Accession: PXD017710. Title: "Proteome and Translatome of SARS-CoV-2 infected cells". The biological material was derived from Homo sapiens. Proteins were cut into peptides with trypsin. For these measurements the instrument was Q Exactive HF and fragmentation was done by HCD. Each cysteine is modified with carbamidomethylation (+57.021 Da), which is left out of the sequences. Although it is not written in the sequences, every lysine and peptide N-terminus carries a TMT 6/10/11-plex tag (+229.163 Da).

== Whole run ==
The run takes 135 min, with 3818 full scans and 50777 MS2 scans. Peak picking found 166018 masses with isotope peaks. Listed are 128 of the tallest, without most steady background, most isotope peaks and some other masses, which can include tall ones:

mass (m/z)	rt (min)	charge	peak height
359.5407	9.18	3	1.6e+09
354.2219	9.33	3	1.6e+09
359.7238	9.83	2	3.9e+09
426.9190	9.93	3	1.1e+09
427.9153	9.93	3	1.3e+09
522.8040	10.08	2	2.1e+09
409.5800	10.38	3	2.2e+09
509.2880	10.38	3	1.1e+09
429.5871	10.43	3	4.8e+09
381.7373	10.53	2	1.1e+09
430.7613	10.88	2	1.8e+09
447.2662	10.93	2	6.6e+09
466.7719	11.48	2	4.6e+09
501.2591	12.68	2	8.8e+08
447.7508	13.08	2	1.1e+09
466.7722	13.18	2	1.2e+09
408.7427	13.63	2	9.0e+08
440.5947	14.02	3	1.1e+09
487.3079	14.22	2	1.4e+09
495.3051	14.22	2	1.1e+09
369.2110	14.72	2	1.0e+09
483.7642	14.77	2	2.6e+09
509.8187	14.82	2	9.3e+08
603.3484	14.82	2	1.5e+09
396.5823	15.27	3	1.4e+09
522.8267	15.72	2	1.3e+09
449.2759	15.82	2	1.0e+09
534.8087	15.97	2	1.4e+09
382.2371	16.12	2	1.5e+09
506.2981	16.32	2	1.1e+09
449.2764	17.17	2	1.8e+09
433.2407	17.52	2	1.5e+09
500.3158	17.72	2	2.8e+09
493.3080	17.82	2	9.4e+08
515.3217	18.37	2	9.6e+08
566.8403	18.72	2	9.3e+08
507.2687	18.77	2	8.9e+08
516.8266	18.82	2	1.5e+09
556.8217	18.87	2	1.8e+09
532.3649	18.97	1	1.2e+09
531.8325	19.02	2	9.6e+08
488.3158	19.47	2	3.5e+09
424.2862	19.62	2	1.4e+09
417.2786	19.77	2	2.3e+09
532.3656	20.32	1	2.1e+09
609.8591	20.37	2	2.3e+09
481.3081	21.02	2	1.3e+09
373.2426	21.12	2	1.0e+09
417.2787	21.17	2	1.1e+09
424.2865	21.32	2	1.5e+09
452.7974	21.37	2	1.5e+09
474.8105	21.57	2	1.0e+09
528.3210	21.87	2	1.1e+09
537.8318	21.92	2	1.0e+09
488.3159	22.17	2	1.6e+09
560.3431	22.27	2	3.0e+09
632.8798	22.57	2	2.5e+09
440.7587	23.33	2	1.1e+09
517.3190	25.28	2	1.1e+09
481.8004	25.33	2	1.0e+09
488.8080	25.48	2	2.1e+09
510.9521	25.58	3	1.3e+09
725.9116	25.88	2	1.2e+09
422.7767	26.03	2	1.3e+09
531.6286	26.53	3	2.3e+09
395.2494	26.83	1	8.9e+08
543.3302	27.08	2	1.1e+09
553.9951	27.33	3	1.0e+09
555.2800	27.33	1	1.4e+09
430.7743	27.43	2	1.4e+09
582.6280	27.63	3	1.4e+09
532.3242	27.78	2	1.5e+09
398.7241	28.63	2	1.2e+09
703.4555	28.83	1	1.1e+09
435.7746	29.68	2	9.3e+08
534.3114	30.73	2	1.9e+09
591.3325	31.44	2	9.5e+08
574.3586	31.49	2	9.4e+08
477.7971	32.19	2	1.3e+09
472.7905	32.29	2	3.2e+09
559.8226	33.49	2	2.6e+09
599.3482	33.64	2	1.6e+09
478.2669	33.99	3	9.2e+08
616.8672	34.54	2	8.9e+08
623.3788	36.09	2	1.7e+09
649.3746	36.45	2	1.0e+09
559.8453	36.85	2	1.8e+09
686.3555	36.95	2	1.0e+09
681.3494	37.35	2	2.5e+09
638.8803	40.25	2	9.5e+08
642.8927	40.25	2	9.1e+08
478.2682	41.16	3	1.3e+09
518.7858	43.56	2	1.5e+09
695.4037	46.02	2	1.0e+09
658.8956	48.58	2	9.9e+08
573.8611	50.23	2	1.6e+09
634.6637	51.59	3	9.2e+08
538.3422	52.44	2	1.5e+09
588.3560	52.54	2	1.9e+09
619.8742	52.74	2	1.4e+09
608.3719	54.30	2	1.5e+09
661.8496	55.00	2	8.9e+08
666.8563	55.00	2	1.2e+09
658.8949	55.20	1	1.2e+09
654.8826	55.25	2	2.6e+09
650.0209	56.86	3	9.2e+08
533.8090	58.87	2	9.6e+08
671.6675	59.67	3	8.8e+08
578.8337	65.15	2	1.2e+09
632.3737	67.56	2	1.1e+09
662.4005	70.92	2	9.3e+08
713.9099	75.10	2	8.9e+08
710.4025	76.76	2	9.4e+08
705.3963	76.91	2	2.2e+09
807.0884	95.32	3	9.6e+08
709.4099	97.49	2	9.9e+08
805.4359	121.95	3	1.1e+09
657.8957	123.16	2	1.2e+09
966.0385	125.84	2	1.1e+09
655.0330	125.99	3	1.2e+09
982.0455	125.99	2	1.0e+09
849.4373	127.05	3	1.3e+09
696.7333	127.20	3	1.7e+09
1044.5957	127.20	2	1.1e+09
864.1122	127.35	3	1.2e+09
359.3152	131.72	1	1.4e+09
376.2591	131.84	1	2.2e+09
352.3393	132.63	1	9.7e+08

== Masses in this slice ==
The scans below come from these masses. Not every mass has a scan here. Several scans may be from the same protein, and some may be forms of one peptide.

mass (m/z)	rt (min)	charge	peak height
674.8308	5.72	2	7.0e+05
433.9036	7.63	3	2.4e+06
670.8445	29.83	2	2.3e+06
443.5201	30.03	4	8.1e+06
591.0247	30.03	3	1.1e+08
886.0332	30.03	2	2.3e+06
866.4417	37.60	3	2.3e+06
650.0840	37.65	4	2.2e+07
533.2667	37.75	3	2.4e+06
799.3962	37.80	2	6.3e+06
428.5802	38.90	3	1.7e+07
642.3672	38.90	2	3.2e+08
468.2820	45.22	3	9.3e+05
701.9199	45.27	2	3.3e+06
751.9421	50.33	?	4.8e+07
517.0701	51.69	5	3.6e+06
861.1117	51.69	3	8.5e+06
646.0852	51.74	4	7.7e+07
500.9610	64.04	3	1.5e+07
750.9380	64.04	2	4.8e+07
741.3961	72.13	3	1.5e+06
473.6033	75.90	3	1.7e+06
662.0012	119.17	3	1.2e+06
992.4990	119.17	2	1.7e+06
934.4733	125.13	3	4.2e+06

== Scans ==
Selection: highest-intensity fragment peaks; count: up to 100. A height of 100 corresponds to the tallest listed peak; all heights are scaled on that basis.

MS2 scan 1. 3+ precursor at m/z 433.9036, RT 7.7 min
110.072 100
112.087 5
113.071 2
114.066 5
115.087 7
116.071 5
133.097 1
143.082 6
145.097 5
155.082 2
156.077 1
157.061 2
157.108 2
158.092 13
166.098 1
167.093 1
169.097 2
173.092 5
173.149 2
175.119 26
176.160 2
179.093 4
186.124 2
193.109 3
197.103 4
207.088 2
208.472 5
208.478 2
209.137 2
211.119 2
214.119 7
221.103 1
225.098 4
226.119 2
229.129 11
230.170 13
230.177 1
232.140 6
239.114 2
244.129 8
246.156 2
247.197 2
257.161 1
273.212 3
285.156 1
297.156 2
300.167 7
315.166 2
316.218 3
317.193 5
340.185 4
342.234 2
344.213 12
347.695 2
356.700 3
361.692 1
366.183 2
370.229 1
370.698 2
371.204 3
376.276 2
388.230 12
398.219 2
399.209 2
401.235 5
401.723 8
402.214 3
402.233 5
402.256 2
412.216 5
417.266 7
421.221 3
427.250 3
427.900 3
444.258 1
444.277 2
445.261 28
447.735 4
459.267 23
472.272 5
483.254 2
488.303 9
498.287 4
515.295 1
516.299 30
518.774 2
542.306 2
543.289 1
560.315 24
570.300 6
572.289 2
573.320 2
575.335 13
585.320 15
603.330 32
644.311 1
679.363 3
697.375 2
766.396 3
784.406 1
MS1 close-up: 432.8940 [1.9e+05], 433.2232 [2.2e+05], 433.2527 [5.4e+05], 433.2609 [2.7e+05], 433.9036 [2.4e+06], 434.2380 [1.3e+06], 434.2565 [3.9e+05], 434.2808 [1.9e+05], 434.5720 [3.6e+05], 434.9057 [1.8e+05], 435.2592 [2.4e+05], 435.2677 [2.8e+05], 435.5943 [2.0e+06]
Possible sequences:
1) NTASHTAAAAR	almost certain
Source protein: Solute carrier family 12 member 7 (SLC12A7, Q9Y666)
Matched peaks: 110.072 is imm(H) | 112.087 is imm(R-17) | 115.087 is AA-28 internal | 143.082 is AA internal | 145.097 is TA-28 internal | 155.082 is TA-18 internal | 157.108 is y1-18 | 158.092 is y1-17 | 173.092 is TA internal | 175.119 is y1 | 197.103 is SH-28 internal | 207.088 is SH-18 internal | 211.119 is HT-28 internal | 214.119 is AAA internal | 221.103 is HT-18 internal | 225.098 is SH internal | 226.119 is TAA-18 internal | 229.129 is y2-17 | 230.170 is cleaved tag | 239.114 is HT internal | 244.129 is TAA internal | 246.156 is y2 | 285.156 is AAAA internal | 300.167 is y3-17 | 315.166 is TAAA internal | 316.218 is a1 | 317.193 is y3 | 340.185 is y7-18(2+) | 344.213 is b1 | 361.692 is b5-18(2+) | 370.698 is b5(2+) | 371.204 is y4-17 | 388.230 is y4 | 412.216 is b6-18(2+) | 417.266 is a2 | 421.221 is b6(2+) | 427.250 is b2-18 | 427.900 is precursor-18(3+) | 445.261 is b2 | 447.735 is b7-18(2+) | 459.267 is y5 | 483.254 is b8-18(2+) | 488.303 is a3 | 498.287 is b3-18 | 516.299 is b3 | 518.774 is b9-18(2+) | 542.306 is y6-18 | 543.289 is y6-17 | 560.315 is y6 | 575.335 is a4 | 585.320 is b4-18 | 603.330 is b4 | 679.363 is y7-18 | 697.375 is y7 | 766.396 is y8-18 | 784.406 is y8

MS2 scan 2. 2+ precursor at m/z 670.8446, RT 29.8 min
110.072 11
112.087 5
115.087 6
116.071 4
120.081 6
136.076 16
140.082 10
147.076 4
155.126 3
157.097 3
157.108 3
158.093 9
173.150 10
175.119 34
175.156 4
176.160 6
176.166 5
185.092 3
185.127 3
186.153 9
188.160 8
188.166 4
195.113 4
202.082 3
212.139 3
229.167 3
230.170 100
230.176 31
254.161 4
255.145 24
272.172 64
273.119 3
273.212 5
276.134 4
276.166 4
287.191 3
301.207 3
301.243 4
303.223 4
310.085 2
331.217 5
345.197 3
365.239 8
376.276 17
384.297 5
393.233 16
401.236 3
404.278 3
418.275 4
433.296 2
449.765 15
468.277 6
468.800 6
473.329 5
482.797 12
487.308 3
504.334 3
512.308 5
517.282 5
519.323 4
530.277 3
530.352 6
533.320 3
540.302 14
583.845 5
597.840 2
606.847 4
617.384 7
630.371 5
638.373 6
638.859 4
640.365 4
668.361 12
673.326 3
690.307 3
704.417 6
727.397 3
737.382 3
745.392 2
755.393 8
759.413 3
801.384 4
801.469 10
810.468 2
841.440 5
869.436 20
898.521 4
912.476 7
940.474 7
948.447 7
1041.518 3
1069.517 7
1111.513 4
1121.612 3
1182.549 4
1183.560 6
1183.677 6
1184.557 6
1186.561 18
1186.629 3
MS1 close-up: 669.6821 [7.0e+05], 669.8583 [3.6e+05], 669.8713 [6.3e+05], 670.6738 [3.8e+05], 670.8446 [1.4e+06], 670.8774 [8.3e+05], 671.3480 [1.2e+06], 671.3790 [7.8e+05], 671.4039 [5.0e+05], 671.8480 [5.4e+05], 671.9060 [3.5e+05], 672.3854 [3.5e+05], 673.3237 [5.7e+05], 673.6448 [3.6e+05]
Possible sequences:
1) YFQSNAEPR	almost certain
Source protein: Non-structural maintenance of chromosomes element 1 homolog (NSMCE1, Q8WV22)
Matched peaks: 112.087 is imm(R-17) | 120.081 is imm(F) | 136.076 is imm(Y) | 157.108 is y1-18 | 158.093 is y1-17 | 175.119 is y1 | 230.170 is cleaved tag | 254.161 is y2-18 | 255.145 is y2-17 | 272.172 is y2 | 273.119 is SNA internal | 365.239 is a1 | 393.233 is b1 | 512.308 is a2 | 540.302 is b2 | 640.365 is a3 | 668.361 is b3 | 673.326 is y6 | 727.397 is a4 | 737.382 is b4-18 | 755.393 is b4 | 801.384 is y7 | 841.440 is a5 | 869.436 is b5 | 912.476 is a6 | 940.474 is b6 | 948.447 is y8 | 1041.518 is a7 | 1069.517 is b7

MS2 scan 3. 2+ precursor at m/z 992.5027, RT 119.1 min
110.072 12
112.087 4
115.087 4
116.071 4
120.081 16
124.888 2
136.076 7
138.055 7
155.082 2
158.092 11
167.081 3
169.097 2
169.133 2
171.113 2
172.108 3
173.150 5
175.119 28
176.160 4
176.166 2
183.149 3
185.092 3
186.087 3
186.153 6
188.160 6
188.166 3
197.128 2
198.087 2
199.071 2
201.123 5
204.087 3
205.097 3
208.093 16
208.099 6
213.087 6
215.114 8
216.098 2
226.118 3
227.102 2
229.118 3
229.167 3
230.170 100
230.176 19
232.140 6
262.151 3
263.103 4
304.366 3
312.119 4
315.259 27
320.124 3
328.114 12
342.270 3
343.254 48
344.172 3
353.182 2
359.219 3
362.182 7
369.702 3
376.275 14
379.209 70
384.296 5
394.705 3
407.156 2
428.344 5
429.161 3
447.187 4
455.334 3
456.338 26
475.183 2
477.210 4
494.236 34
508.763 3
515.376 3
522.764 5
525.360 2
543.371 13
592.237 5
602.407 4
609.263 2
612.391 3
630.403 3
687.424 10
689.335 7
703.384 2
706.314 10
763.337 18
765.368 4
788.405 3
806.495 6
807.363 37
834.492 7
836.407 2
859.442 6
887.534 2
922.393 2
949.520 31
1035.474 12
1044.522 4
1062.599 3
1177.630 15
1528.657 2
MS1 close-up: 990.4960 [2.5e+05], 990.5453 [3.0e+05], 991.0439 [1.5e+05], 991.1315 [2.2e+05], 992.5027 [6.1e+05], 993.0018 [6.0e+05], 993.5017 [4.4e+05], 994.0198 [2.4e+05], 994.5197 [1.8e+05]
Possible sequences:
1) LLSSGFDIDTPDDFGR	almost certain
Source protein: Serine/threonine-protein phosphatase 6 regulatory ankyrin repeat subunit A (ANKRD28, O15084)
Matched peaks: 112.087 is imm(R-17) | 120.081 is imm(F) | 158.092 is y1-17 | 175.119 is y1 | 185.092 is PD-28 internal | 201.123 is LS internal | 205.097 is GF internal | 213.087 is PD internal | 215.114 is y2-17 | 229.118 is DI internal | 230.170 is cleaved tag | 232.140 is y2 | 263.103 is FD internal | 315.259 is a1 | 320.124 is GFD internal | 328.114 is PDD internal | 343.254 is b1 | 362.182 is y3-17 | 379.209 is y3 | 407.156 is SGFD internal | 428.344 is a2 | 429.161 is DTPD internal | 456.338 is b2 | 475.183 is PDDF internal | 477.210 is y4-17 | 494.236 is y4 | 515.376 is a3 | 525.360 is b3-18 | 543.371 is b3 | 592.237 is y5-17 | 602.407 is a4 | 609.263 is y5 | 612.391 is b4-18 | 630.403 is b4 | 687.424 is b5 | 706.314 is y6 | 806.495 is a6 | 807.363 is y7 | 834.492 is b6 | 922.393 is y8 | 949.520 is b7 | 1035.474 is y9 | 1062.599 is b8 | 1177.630 is b9 | 1528.657 is y14

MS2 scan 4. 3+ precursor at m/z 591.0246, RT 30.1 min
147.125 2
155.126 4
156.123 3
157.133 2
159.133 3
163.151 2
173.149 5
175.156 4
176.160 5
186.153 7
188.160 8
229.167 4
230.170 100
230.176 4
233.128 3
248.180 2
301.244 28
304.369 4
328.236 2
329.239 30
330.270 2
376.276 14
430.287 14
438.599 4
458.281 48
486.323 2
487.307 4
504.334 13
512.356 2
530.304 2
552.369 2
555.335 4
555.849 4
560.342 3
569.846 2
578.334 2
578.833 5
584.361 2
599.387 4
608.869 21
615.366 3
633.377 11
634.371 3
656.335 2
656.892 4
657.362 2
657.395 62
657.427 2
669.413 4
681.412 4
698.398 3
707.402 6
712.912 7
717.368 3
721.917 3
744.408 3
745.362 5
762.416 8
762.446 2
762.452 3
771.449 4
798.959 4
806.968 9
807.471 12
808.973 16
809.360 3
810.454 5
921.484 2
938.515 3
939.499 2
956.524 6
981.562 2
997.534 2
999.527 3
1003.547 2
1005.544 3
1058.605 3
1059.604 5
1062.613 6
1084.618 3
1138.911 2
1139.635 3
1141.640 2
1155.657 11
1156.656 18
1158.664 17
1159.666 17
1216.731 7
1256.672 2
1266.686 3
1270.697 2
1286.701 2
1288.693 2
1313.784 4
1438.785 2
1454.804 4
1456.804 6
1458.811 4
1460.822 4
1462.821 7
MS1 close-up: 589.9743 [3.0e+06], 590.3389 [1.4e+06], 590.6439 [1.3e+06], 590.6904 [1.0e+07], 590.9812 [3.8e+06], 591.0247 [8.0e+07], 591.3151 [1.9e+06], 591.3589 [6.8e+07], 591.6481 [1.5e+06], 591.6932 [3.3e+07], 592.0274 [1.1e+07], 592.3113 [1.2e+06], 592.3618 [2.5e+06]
Possible sequences:
1) VEPPKEEQK	almost certain
Source protein: Heat shock 70 kDa protein 4 (HSPA4, P34932)
Matched peaks: 230.170 is cleaved tag | 301.244 is a1 | 329.239 is b1 | 376.276 is y1 | 430.287 is a2 | 438.599 is y7(3+) | 458.281 is b2 | 486.323 is y2-18 | 487.307 is y2-17 | 504.334 is y2 | 552.369 is PPK internal | 555.335 is b3 | 560.342 is y5(2+) | 569.846 is b6(2+) | 584.361 is PKE internal | 608.869 is y6(2+) | 615.366 is y3-18 | 633.377 is y3 | 634.371 is b7(2+) | 657.395 is y7(2+) | 681.412 is EPPK internal | 698.398 is b8(2+) | 712.912 is y8-18(2+) | 721.917 is y8(2+) | 744.408 is y4-18 | 762.416 is y4 | 810.454 is PPKEE internal | 938.515 is PPKEEQ internal | 1216.731 is y6 | 1313.784 is y7

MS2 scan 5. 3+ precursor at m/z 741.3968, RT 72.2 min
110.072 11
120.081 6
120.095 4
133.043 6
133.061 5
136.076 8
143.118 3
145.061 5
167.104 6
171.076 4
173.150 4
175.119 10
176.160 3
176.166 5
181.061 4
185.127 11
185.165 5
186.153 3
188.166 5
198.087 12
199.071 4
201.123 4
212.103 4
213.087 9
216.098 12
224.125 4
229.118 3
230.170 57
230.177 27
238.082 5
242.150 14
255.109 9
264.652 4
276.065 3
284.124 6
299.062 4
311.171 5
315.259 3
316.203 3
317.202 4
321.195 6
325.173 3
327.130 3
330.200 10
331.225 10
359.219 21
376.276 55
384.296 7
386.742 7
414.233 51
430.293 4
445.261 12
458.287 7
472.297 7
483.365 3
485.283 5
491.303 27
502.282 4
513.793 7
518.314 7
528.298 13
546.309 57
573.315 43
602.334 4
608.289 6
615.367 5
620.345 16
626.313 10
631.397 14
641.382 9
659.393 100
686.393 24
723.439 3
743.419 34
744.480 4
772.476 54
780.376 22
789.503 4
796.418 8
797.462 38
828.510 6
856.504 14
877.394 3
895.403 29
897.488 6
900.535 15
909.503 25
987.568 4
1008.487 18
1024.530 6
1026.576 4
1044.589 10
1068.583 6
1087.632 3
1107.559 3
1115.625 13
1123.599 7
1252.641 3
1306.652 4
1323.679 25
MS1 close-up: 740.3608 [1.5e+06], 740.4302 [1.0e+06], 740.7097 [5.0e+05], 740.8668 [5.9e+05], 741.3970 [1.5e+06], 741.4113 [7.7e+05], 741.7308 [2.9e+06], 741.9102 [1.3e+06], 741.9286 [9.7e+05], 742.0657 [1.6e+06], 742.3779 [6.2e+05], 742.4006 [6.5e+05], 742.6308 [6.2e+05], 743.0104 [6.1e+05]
Possible sequences:
1) SQTIIQSGAVIDCEDK	almost certain
Source protein: Serine/threonine-protein phosphatase 6 regulatory ankyrin repeat subunit A (ANKRD28, O15084)
Matched peaks: 133.043 is imm(C(cam)) | 198.087 is SGA-18 internal | 216.098 is SGA internal | 230.170 is cleaved tag | 317.202 is b1 | 376.276 is y1 | 445.261 is b2 | 491.303 is y2 | 518.314 is a3 | 528.298 is b3-18 | 546.309 is b3 | 602.334 is y3-18 | 620.345 is y3 | 631.397 is a4 | 641.382 is b4-18 | 659.393 is b4 | 744.480 is a5 | 772.476 is b5 | 780.376 is y4 | 877.394 is y5-18 | 895.403 is y5 | 900.535 is b6 | 987.568 is b7 | 1008.487 is y6 | 1026.576 is b8-18 | 1044.589 is b8 | 1087.632 is a9 | 1107.559 is y7 | 1115.625 is b9

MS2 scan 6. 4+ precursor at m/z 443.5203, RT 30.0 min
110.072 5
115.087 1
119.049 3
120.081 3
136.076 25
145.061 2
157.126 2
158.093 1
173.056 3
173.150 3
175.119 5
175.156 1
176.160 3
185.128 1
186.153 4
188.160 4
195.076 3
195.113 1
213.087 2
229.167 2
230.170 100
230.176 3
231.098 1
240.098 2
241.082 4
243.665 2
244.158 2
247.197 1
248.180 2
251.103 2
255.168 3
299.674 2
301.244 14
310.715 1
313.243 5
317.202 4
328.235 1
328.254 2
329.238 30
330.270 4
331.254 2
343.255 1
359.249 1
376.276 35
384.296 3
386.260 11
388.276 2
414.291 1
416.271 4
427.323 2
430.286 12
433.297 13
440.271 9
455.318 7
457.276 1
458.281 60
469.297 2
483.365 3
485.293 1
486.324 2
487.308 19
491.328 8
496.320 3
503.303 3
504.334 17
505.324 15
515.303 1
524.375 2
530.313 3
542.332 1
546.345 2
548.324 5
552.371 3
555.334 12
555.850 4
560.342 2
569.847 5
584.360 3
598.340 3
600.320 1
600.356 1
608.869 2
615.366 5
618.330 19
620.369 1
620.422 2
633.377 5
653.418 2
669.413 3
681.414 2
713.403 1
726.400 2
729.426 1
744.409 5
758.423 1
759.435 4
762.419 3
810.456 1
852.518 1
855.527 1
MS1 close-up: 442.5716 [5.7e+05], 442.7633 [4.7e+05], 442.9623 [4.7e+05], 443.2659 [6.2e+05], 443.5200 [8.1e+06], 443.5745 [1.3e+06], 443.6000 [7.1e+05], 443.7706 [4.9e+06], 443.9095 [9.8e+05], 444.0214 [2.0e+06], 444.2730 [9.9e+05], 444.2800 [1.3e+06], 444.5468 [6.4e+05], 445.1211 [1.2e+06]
Same neutral mass as scan 4, in a different charge state and at about the same time. The peaks in common include scan 4's b3, b6(2+), y1, y2, y3, y4, y5(2+) and y6(2+).
Possible sequences:
1) VEPPKEEQK	almost certain
Source protein: Heat shock 70 kDa protein 4 (HSPA4, P34932)
Matched peaks: 195.113 is PP internal | 230.170 is cleaved tag | 244.158 is y2-17(2+) | 301.244 is a1 | 329.238 is b1 | 359.249 is y1-17 | 376.276 is y1 | 427.323 is PK-28 internal | 430.286 is a2 | 440.271 is b2-18 | 455.318 is PK internal | 458.281 is b2 | 486.324 is y2-18 | 487.308 is y2-17 | 496.320 is b5-18(2+) | 504.334 is y2 | 505.324 is b5(2+) | 552.371 is PPK internal | 555.334 is b3 | 560.342 is y5(2+) | 569.847 is b6(2+) | 584.360 is PKE internal | 600.356 is y6-17(2+) | 608.869 is y6(2+) | 615.366 is y3-18 | 633.377 is y3 | 681.414 is EPPK internal | 713.403 is y8-17(2+) | 744.409 is y4-18 | 762.419 is y4 | 810.456 is PPKEE internal

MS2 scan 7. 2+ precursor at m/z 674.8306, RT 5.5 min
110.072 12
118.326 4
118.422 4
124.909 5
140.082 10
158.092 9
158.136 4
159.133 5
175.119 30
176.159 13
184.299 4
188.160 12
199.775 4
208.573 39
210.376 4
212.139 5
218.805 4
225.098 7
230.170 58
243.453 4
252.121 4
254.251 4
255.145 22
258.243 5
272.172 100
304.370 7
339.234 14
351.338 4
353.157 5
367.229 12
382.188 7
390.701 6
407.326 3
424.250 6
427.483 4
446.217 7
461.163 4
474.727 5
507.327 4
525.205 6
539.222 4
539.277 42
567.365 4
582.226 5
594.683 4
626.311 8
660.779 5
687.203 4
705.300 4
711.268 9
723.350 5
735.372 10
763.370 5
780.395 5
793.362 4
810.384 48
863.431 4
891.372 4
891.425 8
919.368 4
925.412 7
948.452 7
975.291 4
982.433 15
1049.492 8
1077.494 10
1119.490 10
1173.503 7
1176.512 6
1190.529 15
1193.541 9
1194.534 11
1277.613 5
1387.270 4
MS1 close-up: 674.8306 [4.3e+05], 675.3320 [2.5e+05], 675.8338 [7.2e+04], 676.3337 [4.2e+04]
Possible sequences:
1) HGN[+0.9840]SHQGEPR	almost certain
Source protein: Keratin, type I cytoskeletal 10 (KRT10, P13645) (or a close relative), a common contaminant
Matched peaks: 110.072 is imm(H) | 158.092 is y1-17 | 175.119 is y1 | 225.098 is SH internal | 230.170 is cleaved tag | 255.145 is y2-17 | 272.172 is y2 | 339.234 is a1 | 353.157 is SHQ internal | 367.229 is b1 | 382.188 is b5(2+) | 424.250 is b2 | 446.217 is b6(2+) | 474.727 is b7(2+) | 539.277 is b3 | 626.311 is b4 | 723.350 is y6 | 735.372 is a5 | 763.370 is b5 | 793.362 is y7-17 | 810.384 is y7 | 863.431 is a6 | 891.425 is b6 | 925.412 is y8 | 948.452 is b7 | 982.433 is y9 | 1049.492 is a8 | 1077.494 is b8

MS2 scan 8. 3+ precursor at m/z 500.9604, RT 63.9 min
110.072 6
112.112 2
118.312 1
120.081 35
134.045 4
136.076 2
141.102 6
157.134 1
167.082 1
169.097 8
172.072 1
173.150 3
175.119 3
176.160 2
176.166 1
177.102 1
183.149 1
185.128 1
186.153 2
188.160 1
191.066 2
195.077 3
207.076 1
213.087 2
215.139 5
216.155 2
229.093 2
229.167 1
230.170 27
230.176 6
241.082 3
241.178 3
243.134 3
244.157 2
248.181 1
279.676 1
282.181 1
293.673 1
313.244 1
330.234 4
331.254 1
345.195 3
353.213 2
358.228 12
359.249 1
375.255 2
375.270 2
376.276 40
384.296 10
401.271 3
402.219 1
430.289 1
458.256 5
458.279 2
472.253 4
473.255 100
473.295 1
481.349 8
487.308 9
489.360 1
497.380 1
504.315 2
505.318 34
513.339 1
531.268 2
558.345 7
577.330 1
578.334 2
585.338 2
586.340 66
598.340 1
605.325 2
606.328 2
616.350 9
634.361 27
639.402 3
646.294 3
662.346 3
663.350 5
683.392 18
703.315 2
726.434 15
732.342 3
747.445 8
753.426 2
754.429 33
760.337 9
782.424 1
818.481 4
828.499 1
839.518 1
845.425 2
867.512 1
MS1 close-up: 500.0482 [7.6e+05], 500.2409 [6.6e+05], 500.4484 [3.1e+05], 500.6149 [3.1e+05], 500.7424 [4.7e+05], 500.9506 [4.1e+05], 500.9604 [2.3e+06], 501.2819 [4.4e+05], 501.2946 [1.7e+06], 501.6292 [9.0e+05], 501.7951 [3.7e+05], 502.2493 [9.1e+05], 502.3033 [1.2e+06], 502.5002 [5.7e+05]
Possible sequences:
1) QDLPALEEK	almost certain
Source protein: Heat shock 70 kDa protein 4 (HSPA4, P34932)
Matched peaks: 141.102 is PA-28 internal | 157.134 is AL-28 internal | 169.097 is PA internal | 185.128 is AL internal | 215.139 is LE-28 internal | 230.170 is cleaved tag | 243.134 is LE internal | 244.157 is y2-18(2+) | 282.181 is LPA internal | 330.234 is a1 | 358.228 is b1 | 359.249 is y1-17 | 376.276 is y1 | 473.255 is b2 | 487.308 is y2-18 | 505.318 is y2 | 558.345 is a3 | 586.340 is b3 | 616.350 is y3-18 | 634.361 is y3 | 683.392 is b4 | 726.434 is a5 | 747.445 is y4 | 754.429 is b5 | 818.481 is y5 | 839.518 is a6 | 867.512 is b6

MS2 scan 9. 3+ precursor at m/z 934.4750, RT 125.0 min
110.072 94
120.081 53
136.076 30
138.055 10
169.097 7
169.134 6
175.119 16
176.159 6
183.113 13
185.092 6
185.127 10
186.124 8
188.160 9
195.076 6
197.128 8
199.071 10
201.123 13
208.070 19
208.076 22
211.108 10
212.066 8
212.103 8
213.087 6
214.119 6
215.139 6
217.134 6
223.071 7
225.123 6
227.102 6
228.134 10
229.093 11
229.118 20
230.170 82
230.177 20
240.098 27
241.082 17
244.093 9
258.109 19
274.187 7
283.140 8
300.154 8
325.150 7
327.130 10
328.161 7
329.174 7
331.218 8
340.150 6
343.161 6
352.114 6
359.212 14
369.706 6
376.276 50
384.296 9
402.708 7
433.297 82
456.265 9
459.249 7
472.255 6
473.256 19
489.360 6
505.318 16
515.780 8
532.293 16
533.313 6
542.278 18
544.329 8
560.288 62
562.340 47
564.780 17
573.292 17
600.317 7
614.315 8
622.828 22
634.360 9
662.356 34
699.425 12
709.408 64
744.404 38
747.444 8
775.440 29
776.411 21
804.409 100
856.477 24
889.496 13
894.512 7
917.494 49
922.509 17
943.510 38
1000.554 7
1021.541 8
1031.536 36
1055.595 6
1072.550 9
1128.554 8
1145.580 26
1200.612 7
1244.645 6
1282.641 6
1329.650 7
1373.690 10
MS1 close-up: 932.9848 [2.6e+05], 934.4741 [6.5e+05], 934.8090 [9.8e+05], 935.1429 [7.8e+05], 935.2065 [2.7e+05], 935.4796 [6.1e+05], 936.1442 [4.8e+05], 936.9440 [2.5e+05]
Possible sequences:
1) ENSPFLNNVEVEQESFFEGK	almost certain
Source protein: Solute carrier family 12 member 7 (SLC12A7, Q9Y666)
Matched peaks: 120.081 is imm(F) | 185.092 is SP internal | 186.124 is NV-28 internal | 201.123 is VE-28 internal | 211.108 is VE-18 internal | 214.119 is NV internal | 228.134 is LN internal | 229.093 is NN internal | 229.118 is VE internal | 230.170 is cleaved tag | 240.098 is EQ-18 internal | 258.109 is EQ internal | 325.150 is NVE-18 internal | 328.161 is NNV internal | 331.218 is a1 | 343.161 is NVE internal | 359.212 is b1 | 376.276 is y1 | 433.297 is y2 | 472.255 is y6(2+) | 473.256 is b2 | 532.293 is a3 | 542.278 is b3-18 | 544.329 is y3-18 | 560.288 is b3 | 562.340 is y3 | 709.408 is y4 | 776.411 is a5 | 804.409 is b5 | 856.477 is y5 | 889.496 is a6 | 917.494 is b6 | 943.510 is y6 | 1031.536 is b7 | 1072.550 is y7 | 1128.554 is b8-17 | 1145.580 is b8 | 1200.612 is y8 | 1244.645 is b9 | 1329.650 is y9 | 1373.690 is b10

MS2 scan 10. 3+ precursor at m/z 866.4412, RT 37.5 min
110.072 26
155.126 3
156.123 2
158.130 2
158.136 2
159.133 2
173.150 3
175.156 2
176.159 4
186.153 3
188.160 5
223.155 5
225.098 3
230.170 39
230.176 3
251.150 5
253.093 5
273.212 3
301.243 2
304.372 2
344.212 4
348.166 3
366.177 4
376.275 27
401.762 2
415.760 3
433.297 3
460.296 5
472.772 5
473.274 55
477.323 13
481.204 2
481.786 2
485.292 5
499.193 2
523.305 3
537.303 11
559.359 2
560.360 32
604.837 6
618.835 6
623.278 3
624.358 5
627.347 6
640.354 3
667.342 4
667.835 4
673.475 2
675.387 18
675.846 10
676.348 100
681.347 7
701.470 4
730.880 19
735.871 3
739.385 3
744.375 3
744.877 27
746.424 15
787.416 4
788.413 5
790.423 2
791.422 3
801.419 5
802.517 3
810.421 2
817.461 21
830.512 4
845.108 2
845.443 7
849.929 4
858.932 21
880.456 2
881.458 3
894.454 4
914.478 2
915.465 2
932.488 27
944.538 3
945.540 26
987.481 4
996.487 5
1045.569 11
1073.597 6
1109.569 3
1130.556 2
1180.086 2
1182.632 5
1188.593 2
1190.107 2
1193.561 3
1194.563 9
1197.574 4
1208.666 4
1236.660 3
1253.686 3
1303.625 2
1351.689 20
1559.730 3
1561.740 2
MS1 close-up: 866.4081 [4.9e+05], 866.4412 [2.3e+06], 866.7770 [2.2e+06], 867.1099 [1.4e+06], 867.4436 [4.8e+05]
Possible sequences:
1) NKEDQYDHLDAADM[+15.9949]TK	almost certain
Source protein: Heat shock 70 kDa protein 4 (HSPA4, P34932)
Matched peaks: 110.072 is imm(H) | 223.155 is HL-28 internal | 225.098 is DH-28 internal | 230.170 is cleaved tag | 251.150 is HL internal | 253.093 is DH internal | 344.212 is b1 | 366.177 is DHL internal | 376.275 is y1 | 415.760 is b3(2+) | 460.296 is y2-17 | 473.274 is b4(2+) | 477.323 is y2 | 481.204 is DHLD internal | 537.303 is b5(2+) | 560.360 is y3-64 | 618.835 is b6(2+) | 624.358 is y3 | 667.342 is b7-18(2+) | 667.835 is b7-17(2+) | 673.475 is a2 | 675.387 is y4-64 | 676.348 is b7(2+) | 701.470 is b2 | 735.871 is b8-18(2+) | 739.385 is y4 | 744.877 is b8(2+) | 746.424 is y5-64 | 801.419 is b9(2+) | 802.517 is a3 | 810.421 is y5 | 817.461 is y6-64 | 830.512 is b3 | 845.108 is precursor-64(3+) | 849.929 is b10-18(2+) | 858.932 is b10(2+) | 881.458 is y6 | 894.454 is b11(2+) | 932.488 is y7-64 | 945.540 is b4 | 987.481 is b13(2+) | 996.487 is y7 | 1045.569 is y8-64 | 1073.597 is b5 | 1109.569 is y8 | 1182.632 is y9-64 | 1208.666 is a6 | 1236.660 is b6 | 1351.689 is b7

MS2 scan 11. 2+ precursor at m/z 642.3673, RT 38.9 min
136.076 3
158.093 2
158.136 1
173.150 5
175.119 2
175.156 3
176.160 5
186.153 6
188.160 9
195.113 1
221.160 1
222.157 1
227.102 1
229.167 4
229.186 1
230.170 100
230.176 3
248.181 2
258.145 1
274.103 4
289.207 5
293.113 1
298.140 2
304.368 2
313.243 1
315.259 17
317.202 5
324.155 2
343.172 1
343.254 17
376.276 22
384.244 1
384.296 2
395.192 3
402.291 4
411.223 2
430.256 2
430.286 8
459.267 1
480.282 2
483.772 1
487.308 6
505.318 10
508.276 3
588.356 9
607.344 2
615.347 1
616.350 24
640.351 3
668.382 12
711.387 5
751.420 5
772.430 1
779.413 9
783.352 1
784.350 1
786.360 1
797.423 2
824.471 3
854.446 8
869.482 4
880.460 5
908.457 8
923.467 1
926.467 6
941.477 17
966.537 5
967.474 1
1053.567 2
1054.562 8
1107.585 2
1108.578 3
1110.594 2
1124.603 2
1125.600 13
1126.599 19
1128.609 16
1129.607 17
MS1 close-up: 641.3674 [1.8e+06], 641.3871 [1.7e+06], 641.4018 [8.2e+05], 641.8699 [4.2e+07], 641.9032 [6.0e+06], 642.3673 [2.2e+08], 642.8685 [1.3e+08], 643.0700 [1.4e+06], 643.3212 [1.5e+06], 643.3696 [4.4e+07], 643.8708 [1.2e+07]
Possible sequences:
1) LSGEYEK	almost certain
Source protein: Heat shock 70 kDa protein 4 (HSPA4, P34932)
Matched peaks: 136.076 is imm(Y) | 230.170 is cleaved tag | 274.103 is SGE internal | 315.259 is a1 | 343.254 is b1 | 376.276 is y1 | 402.291 is a2 | 430.286 is b2 | 487.308 is b3 | 505.318 is y2 | 588.356 is a4 | 616.350 is b4 | 668.382 is y3 | 751.420 is a5 | 779.413 is b5 | 797.423 is y4 | 854.446 is y5 | 880.460 is a6 | 908.457 is b6 | 923.467 is y6-18 | 941.477 is y6

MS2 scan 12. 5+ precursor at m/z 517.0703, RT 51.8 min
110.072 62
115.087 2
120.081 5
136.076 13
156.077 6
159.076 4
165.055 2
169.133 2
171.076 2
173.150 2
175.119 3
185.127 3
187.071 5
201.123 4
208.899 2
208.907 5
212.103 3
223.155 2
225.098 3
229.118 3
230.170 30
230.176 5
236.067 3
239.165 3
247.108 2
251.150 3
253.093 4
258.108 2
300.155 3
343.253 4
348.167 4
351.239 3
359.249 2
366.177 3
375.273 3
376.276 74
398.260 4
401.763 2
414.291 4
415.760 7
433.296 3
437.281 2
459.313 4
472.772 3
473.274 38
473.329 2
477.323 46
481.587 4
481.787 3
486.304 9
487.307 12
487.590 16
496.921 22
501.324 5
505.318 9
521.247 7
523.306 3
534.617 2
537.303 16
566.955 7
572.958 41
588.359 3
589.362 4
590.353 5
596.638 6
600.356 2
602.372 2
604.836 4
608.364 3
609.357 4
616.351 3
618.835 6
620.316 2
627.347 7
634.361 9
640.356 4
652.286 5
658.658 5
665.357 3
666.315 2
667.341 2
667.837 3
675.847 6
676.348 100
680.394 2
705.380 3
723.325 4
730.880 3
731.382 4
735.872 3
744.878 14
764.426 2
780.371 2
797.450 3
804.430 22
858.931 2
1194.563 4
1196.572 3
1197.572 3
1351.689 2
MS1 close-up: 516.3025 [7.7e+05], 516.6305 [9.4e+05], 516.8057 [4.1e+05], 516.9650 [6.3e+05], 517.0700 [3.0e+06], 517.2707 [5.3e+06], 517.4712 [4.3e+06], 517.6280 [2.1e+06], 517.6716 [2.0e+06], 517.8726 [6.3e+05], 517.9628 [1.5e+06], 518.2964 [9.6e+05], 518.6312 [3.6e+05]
Relative to scan 10, this peptide measures about 15.99 Da lighter. Recurring here: scan 10's b5(2+), b6(2+), b7, b7(2+), b8(2+), b10(2+), y1 and y2. Shifted by that mass: scan 10's y3 to 608.364.
Possible sequences:
1) NKEDQYDHLDAADMTK	almost certain
Source protein: Heat shock 70 kDa protein 4 (HSPA4, P34932)
Matched peaks: 110.072 is imm(H) | 136.076 is imm(Y) | 159.076 is DA-28 internal | 187.071 is DA internal | 201.123 is LD-28 internal | 223.155 is HL-28 internal | 225.098 is DH-28 internal | 229.118 is LD internal | 230.170 is cleaved tag | 239.165 is y2(2+) | 251.150 is HL internal | 253.093 is DH internal | 258.108 is DAA internal | 300.155 is LDA internal | 351.239 is b2(2+) | 359.249 is y1-17 | 366.177 is DHL internal | 376.276 is y1 | 415.760 is b3(2+) | 459.313 is y2-18 | 473.274 is b4(2+) | 477.323 is y2 | 487.307 is KE internal | 496.921 is b8(3+) | 534.617 is b9(3+) | 537.303 is b5(2+) | 572.958 is b10(3+) | 590.353 is y3-18 | 596.638 is b11(3+) | 608.364 is y3 | 618.835 is b6(2+) | 620.316 is b12(3+) | 658.658 is b13(3+) | 667.341 is b7-18(2+) | 667.837 is b7-17(2+) | 676.348 is b7(2+) | 705.380 is y4-18 | 735.872 is b8-18(2+) | 744.878 is b8(2+) | 858.931 is b10(2+) | 1351.689 is b7

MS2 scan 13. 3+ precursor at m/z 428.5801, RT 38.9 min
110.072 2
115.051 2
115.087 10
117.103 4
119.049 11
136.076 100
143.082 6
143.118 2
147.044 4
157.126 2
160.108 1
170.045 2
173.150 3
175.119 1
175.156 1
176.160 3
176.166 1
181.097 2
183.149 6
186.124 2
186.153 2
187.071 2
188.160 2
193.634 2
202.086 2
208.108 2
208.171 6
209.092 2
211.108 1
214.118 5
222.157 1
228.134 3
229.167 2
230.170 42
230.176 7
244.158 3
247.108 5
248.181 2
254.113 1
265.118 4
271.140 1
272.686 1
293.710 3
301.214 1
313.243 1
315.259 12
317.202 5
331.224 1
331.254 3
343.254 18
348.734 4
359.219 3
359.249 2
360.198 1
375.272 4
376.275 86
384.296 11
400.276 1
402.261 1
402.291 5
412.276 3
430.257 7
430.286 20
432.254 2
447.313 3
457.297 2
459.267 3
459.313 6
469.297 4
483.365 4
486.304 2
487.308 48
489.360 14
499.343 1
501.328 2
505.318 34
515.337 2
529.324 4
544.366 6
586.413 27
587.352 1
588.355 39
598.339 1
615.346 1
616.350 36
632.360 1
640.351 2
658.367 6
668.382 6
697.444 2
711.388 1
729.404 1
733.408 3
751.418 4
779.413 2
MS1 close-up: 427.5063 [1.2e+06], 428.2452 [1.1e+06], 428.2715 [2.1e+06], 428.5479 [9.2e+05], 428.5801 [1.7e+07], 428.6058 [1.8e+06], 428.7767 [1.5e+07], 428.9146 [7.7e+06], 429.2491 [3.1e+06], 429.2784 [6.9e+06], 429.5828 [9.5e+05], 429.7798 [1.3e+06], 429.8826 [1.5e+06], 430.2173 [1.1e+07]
Same neutral mass as scan 11, at another charge and at about the same time. Shared peaks include scan 11's b1, b2, b3, b4, b5, y1, y2 and y3.
Possible sequences:
1) LSGEYEK	almost certain
Source protein: Heat shock 70 kDa protein 4 (HSPA4, P34932)
Matched peaks: 136.076 is imm(Y) | 187.071 is GE internal | 230.170 is cleaved tag | 244.158 is y2-18(2+) | 315.259 is a1 | 343.254 is b1 | 359.249 is y1-17 | 376.275 is y1 | 402.291 is a2 | 412.276 is b2-18 | 430.286 is b2 | 459.313 is a3 | 469.297 is b3-18 | 487.308 is b3 | 505.318 is y2 | 588.355 is a4 | 598.339 is b4-18 | 616.350 is b4 | 668.382 is y3 | 751.418 is a5 | 779.413 is b5

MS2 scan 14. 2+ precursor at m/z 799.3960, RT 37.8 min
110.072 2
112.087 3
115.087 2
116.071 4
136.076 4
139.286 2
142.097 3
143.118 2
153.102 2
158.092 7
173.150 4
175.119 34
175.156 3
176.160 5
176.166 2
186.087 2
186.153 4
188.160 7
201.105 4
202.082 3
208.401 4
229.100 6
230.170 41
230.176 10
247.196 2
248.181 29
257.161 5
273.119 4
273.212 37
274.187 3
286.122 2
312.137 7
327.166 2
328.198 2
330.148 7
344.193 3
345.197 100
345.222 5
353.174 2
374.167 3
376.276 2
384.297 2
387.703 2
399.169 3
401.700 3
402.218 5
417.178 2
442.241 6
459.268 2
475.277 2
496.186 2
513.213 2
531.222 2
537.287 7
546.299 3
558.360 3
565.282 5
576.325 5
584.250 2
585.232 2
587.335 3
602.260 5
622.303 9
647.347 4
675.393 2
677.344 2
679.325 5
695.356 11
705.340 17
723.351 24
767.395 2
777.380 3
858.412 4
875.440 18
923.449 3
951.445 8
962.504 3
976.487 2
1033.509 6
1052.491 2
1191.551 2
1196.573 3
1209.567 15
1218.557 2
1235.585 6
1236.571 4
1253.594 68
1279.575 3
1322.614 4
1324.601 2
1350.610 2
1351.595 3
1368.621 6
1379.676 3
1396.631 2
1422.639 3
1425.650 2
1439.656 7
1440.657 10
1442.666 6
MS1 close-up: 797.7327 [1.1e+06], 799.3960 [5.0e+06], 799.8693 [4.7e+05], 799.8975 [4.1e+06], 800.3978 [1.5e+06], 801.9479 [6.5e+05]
Possible sequences:
1) N[+0.9840]GYGTPMTSNAVR	almost certain
Source protein: Junctional adhesion molecule A (F11R, Q9Y624)
Matched peaks: 112.087 is imm(R-17) | 136.076 is imm(Y) | 158.092 is y1-17 | 175.119 is y1 | 186.087 is NA internal | 201.105 is PM-28 internal | 202.082 is SN internal | 229.100 is PM internal | 230.170 is cleaved tag | 257.161 is y2-17 | 273.119 is SNA internal | 274.187 is y2 | 312.137 is TPM-18 internal | 328.198 is y3-17 | 330.148 is TPM internal | 345.197 is b1 | 345.222 is y3 | 374.167 is TSNA internal | 402.218 is b2 | 417.178 is PMTS internal | 442.241 is y4-17 | 459.268 is y4 | 531.222 is PMTSN internal | 537.287 is a3 | 546.299 is y5 | 565.282 is b3 | 602.260 is PMTSNA internal | 622.303 is b4 | 647.347 is y6 | 695.356 is a5 | 705.340 is b5-18 | 723.351 is b5 | 858.412 is y8-17 | 875.440 is y8 | 923.449 is a7 | 951.445 is b7 | 976.487 is y9 | 1033.509 is y10 | 1052.491 is b8 | 1196.573 is y11 | 1235.585 is y12-18 | 1236.571 is y12-17 | 1253.594 is y12 | 1324.601 is b11

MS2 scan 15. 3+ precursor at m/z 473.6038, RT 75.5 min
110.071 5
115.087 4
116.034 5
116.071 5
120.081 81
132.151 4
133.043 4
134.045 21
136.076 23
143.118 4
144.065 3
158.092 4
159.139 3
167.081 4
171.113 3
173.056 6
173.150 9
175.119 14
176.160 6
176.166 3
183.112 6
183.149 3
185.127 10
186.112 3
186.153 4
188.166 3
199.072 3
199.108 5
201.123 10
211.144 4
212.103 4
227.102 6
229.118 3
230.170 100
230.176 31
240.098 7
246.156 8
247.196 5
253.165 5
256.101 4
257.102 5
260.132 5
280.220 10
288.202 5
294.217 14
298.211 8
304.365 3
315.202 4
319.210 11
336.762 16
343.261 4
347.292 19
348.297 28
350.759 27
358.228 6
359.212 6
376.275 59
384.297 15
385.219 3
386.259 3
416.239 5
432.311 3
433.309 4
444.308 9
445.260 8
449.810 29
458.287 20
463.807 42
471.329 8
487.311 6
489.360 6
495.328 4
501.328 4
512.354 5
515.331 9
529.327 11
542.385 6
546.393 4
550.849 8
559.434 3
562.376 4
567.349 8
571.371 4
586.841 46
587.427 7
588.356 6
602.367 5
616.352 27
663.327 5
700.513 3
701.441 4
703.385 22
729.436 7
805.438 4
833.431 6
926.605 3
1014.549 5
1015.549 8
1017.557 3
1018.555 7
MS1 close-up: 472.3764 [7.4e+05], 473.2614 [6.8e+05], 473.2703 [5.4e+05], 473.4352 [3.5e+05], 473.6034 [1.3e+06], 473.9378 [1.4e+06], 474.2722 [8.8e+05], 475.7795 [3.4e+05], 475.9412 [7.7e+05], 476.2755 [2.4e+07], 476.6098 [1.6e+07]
Possible sequences:
1) KLPEMDID	almost certain
Source protein: Heat shock 70 kDa protein 4 (HSPA4, P34932)
Matched peaks: 116.034 is y1-18 | 134.045 is y1 | 229.118 is y2-18 | 230.170 is cleaved tag | 294.217 is b1(2+) | 350.759 is b2(2+) | 463.807 is b4(2+) | 529.327 is b5(2+) | 559.434 is a1 | 586.841 is b6(2+) | 587.427 is b1 | 700.513 is b2 | 926.605 is b4

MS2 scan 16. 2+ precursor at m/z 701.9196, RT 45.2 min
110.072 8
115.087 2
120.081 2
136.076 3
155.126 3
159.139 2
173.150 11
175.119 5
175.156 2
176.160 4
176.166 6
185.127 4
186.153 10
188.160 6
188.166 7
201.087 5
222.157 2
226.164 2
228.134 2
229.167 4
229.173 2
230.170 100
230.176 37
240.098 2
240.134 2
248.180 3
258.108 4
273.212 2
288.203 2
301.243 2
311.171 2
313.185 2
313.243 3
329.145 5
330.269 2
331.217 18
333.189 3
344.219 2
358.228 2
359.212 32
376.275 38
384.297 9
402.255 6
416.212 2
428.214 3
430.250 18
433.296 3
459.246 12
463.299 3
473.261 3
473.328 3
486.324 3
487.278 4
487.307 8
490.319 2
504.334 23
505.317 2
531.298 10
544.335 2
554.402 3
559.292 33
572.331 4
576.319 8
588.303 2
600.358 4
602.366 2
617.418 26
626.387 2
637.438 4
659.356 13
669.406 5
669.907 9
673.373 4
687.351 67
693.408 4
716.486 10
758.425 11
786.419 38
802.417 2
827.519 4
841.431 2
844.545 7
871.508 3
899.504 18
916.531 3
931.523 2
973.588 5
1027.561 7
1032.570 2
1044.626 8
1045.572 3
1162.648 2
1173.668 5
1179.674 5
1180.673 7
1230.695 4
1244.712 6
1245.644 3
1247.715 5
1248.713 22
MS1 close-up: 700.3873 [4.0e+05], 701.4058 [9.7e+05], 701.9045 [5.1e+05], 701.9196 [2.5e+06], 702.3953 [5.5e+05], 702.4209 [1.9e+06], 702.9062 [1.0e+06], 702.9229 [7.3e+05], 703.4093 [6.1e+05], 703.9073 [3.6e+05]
Possible sequences:
1) EAEQVLQK	almost certain
Source protein: Non-structural maintenance of chromosomes element 1 homolog (NSMCE1, Q8WV22)
Matched peaks: 201.087 is AE internal | 228.134 is QV internal | 230.170 is cleaved tag | 240.098 is EQ-18 internal | 258.108 is EQ internal | 329.145 is AEQ internal | 331.217 is a1 | 359.212 is b1 | 376.275 is y1 | 402.255 is a2 | 428.214 is AEQV internal | 430.250 is b2 | 486.324 is y2-18 | 504.334 is y2 | 531.298 is a3 | 559.292 is b3 | 617.418 is y3 | 659.356 is a4 | 687.351 is b4 | 693.408 is precursor-17(2+) | 716.486 is y4 | 758.425 is a5 | 786.419 is b5 | 827.519 is y5-17 | 844.545 is y5 | 871.508 is a6 | 899.504 is b6 | 973.588 is y6 | 1027.561 is b7 | 1044.626 is y7

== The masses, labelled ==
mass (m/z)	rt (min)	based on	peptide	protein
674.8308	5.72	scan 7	HGN[+0.9840]SHQGEPR	KRT10 (or a close relative), a contaminant
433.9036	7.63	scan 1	NTASHTAAAAR	SLC12A7
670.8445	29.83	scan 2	YFQSNAEPR	NSMCE1
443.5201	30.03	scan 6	VEPPKEEQK	HSPA4
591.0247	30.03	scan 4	VEPPKEEQK	HSPA4
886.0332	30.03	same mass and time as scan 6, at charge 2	VEPPKEEQK	HSPA4
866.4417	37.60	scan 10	NKEDQYDHLDAADM[+15.9949]TK	HSPA4
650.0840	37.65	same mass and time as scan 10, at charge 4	NKEDQYDHLDAADM[+15.9949]TK	HSPA4
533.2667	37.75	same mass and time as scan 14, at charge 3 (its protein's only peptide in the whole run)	N[+0.9840]GYGTPMTSNAVR	F11R (rests on one peptide)
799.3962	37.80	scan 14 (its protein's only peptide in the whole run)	N[+0.9840]GYGTPMTSNAVR	F11R (rests on one peptide)
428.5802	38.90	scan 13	LSGEYEK	HSPA4
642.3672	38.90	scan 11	LSGEYEK	HSPA4
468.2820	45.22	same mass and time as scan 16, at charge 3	EAEQVLQK	NSMCE1
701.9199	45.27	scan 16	EAEQVLQK	NSMCE1
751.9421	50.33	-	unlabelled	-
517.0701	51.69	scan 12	NKEDQYDHLDAADMTK	HSPA4
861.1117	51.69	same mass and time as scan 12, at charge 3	NKEDQYDHLDAADMTK	HSPA4
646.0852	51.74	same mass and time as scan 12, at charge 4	NKEDQYDHLDAADMTK	HSPA4
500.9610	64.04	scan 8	QDLPALEEK	HSPA4
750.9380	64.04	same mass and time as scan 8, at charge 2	QDLPALEEK	HSPA4
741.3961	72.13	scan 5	SQTIIQSGAVIDCEDK	ANKRD28
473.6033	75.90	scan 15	KLPEMDID	HSPA4
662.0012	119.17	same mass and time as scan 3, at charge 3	LLSSGFDIDTPDDFGR	ANKRD28
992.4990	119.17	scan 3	LLSSGFDIDTPDDFGR	ANKRD28
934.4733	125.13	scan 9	ENSPFLNNVEVEQESFFEGK	SLC12A7

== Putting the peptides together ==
- Scans 1 and 9: 2 peptides of Solute carrier family 12 member 7 (SLC12A7, Q9Y666). These scans cover residues 48-67 and 957-967 of its 1083 residues.
- Scans 2 and 16: 2 peptides of Non-structural maintenance of chromosomes element 1 homolog (NSMCE1, Q8WV22). These scans cover residues 145-152 and 219-227 of its 266 residues.
- Scans 3 and 5: 2 peptides of Serine/threonine-protein phosphatase 6 regulatory ankyrin repeat subunit A (ANKRD28, O15084). These scans cover residues 322-337 and 391-406 of its 1053 residues.
- Scans 4, 6, 8, 10, 11, 12, 13 and 15: 5 peptides of Heat shock 70 kDa protein 4 (HSPA4, P34932). These scans cover residues 186-194, 632-638, 718-733, 790-798 and 833-840 of its 840 residues.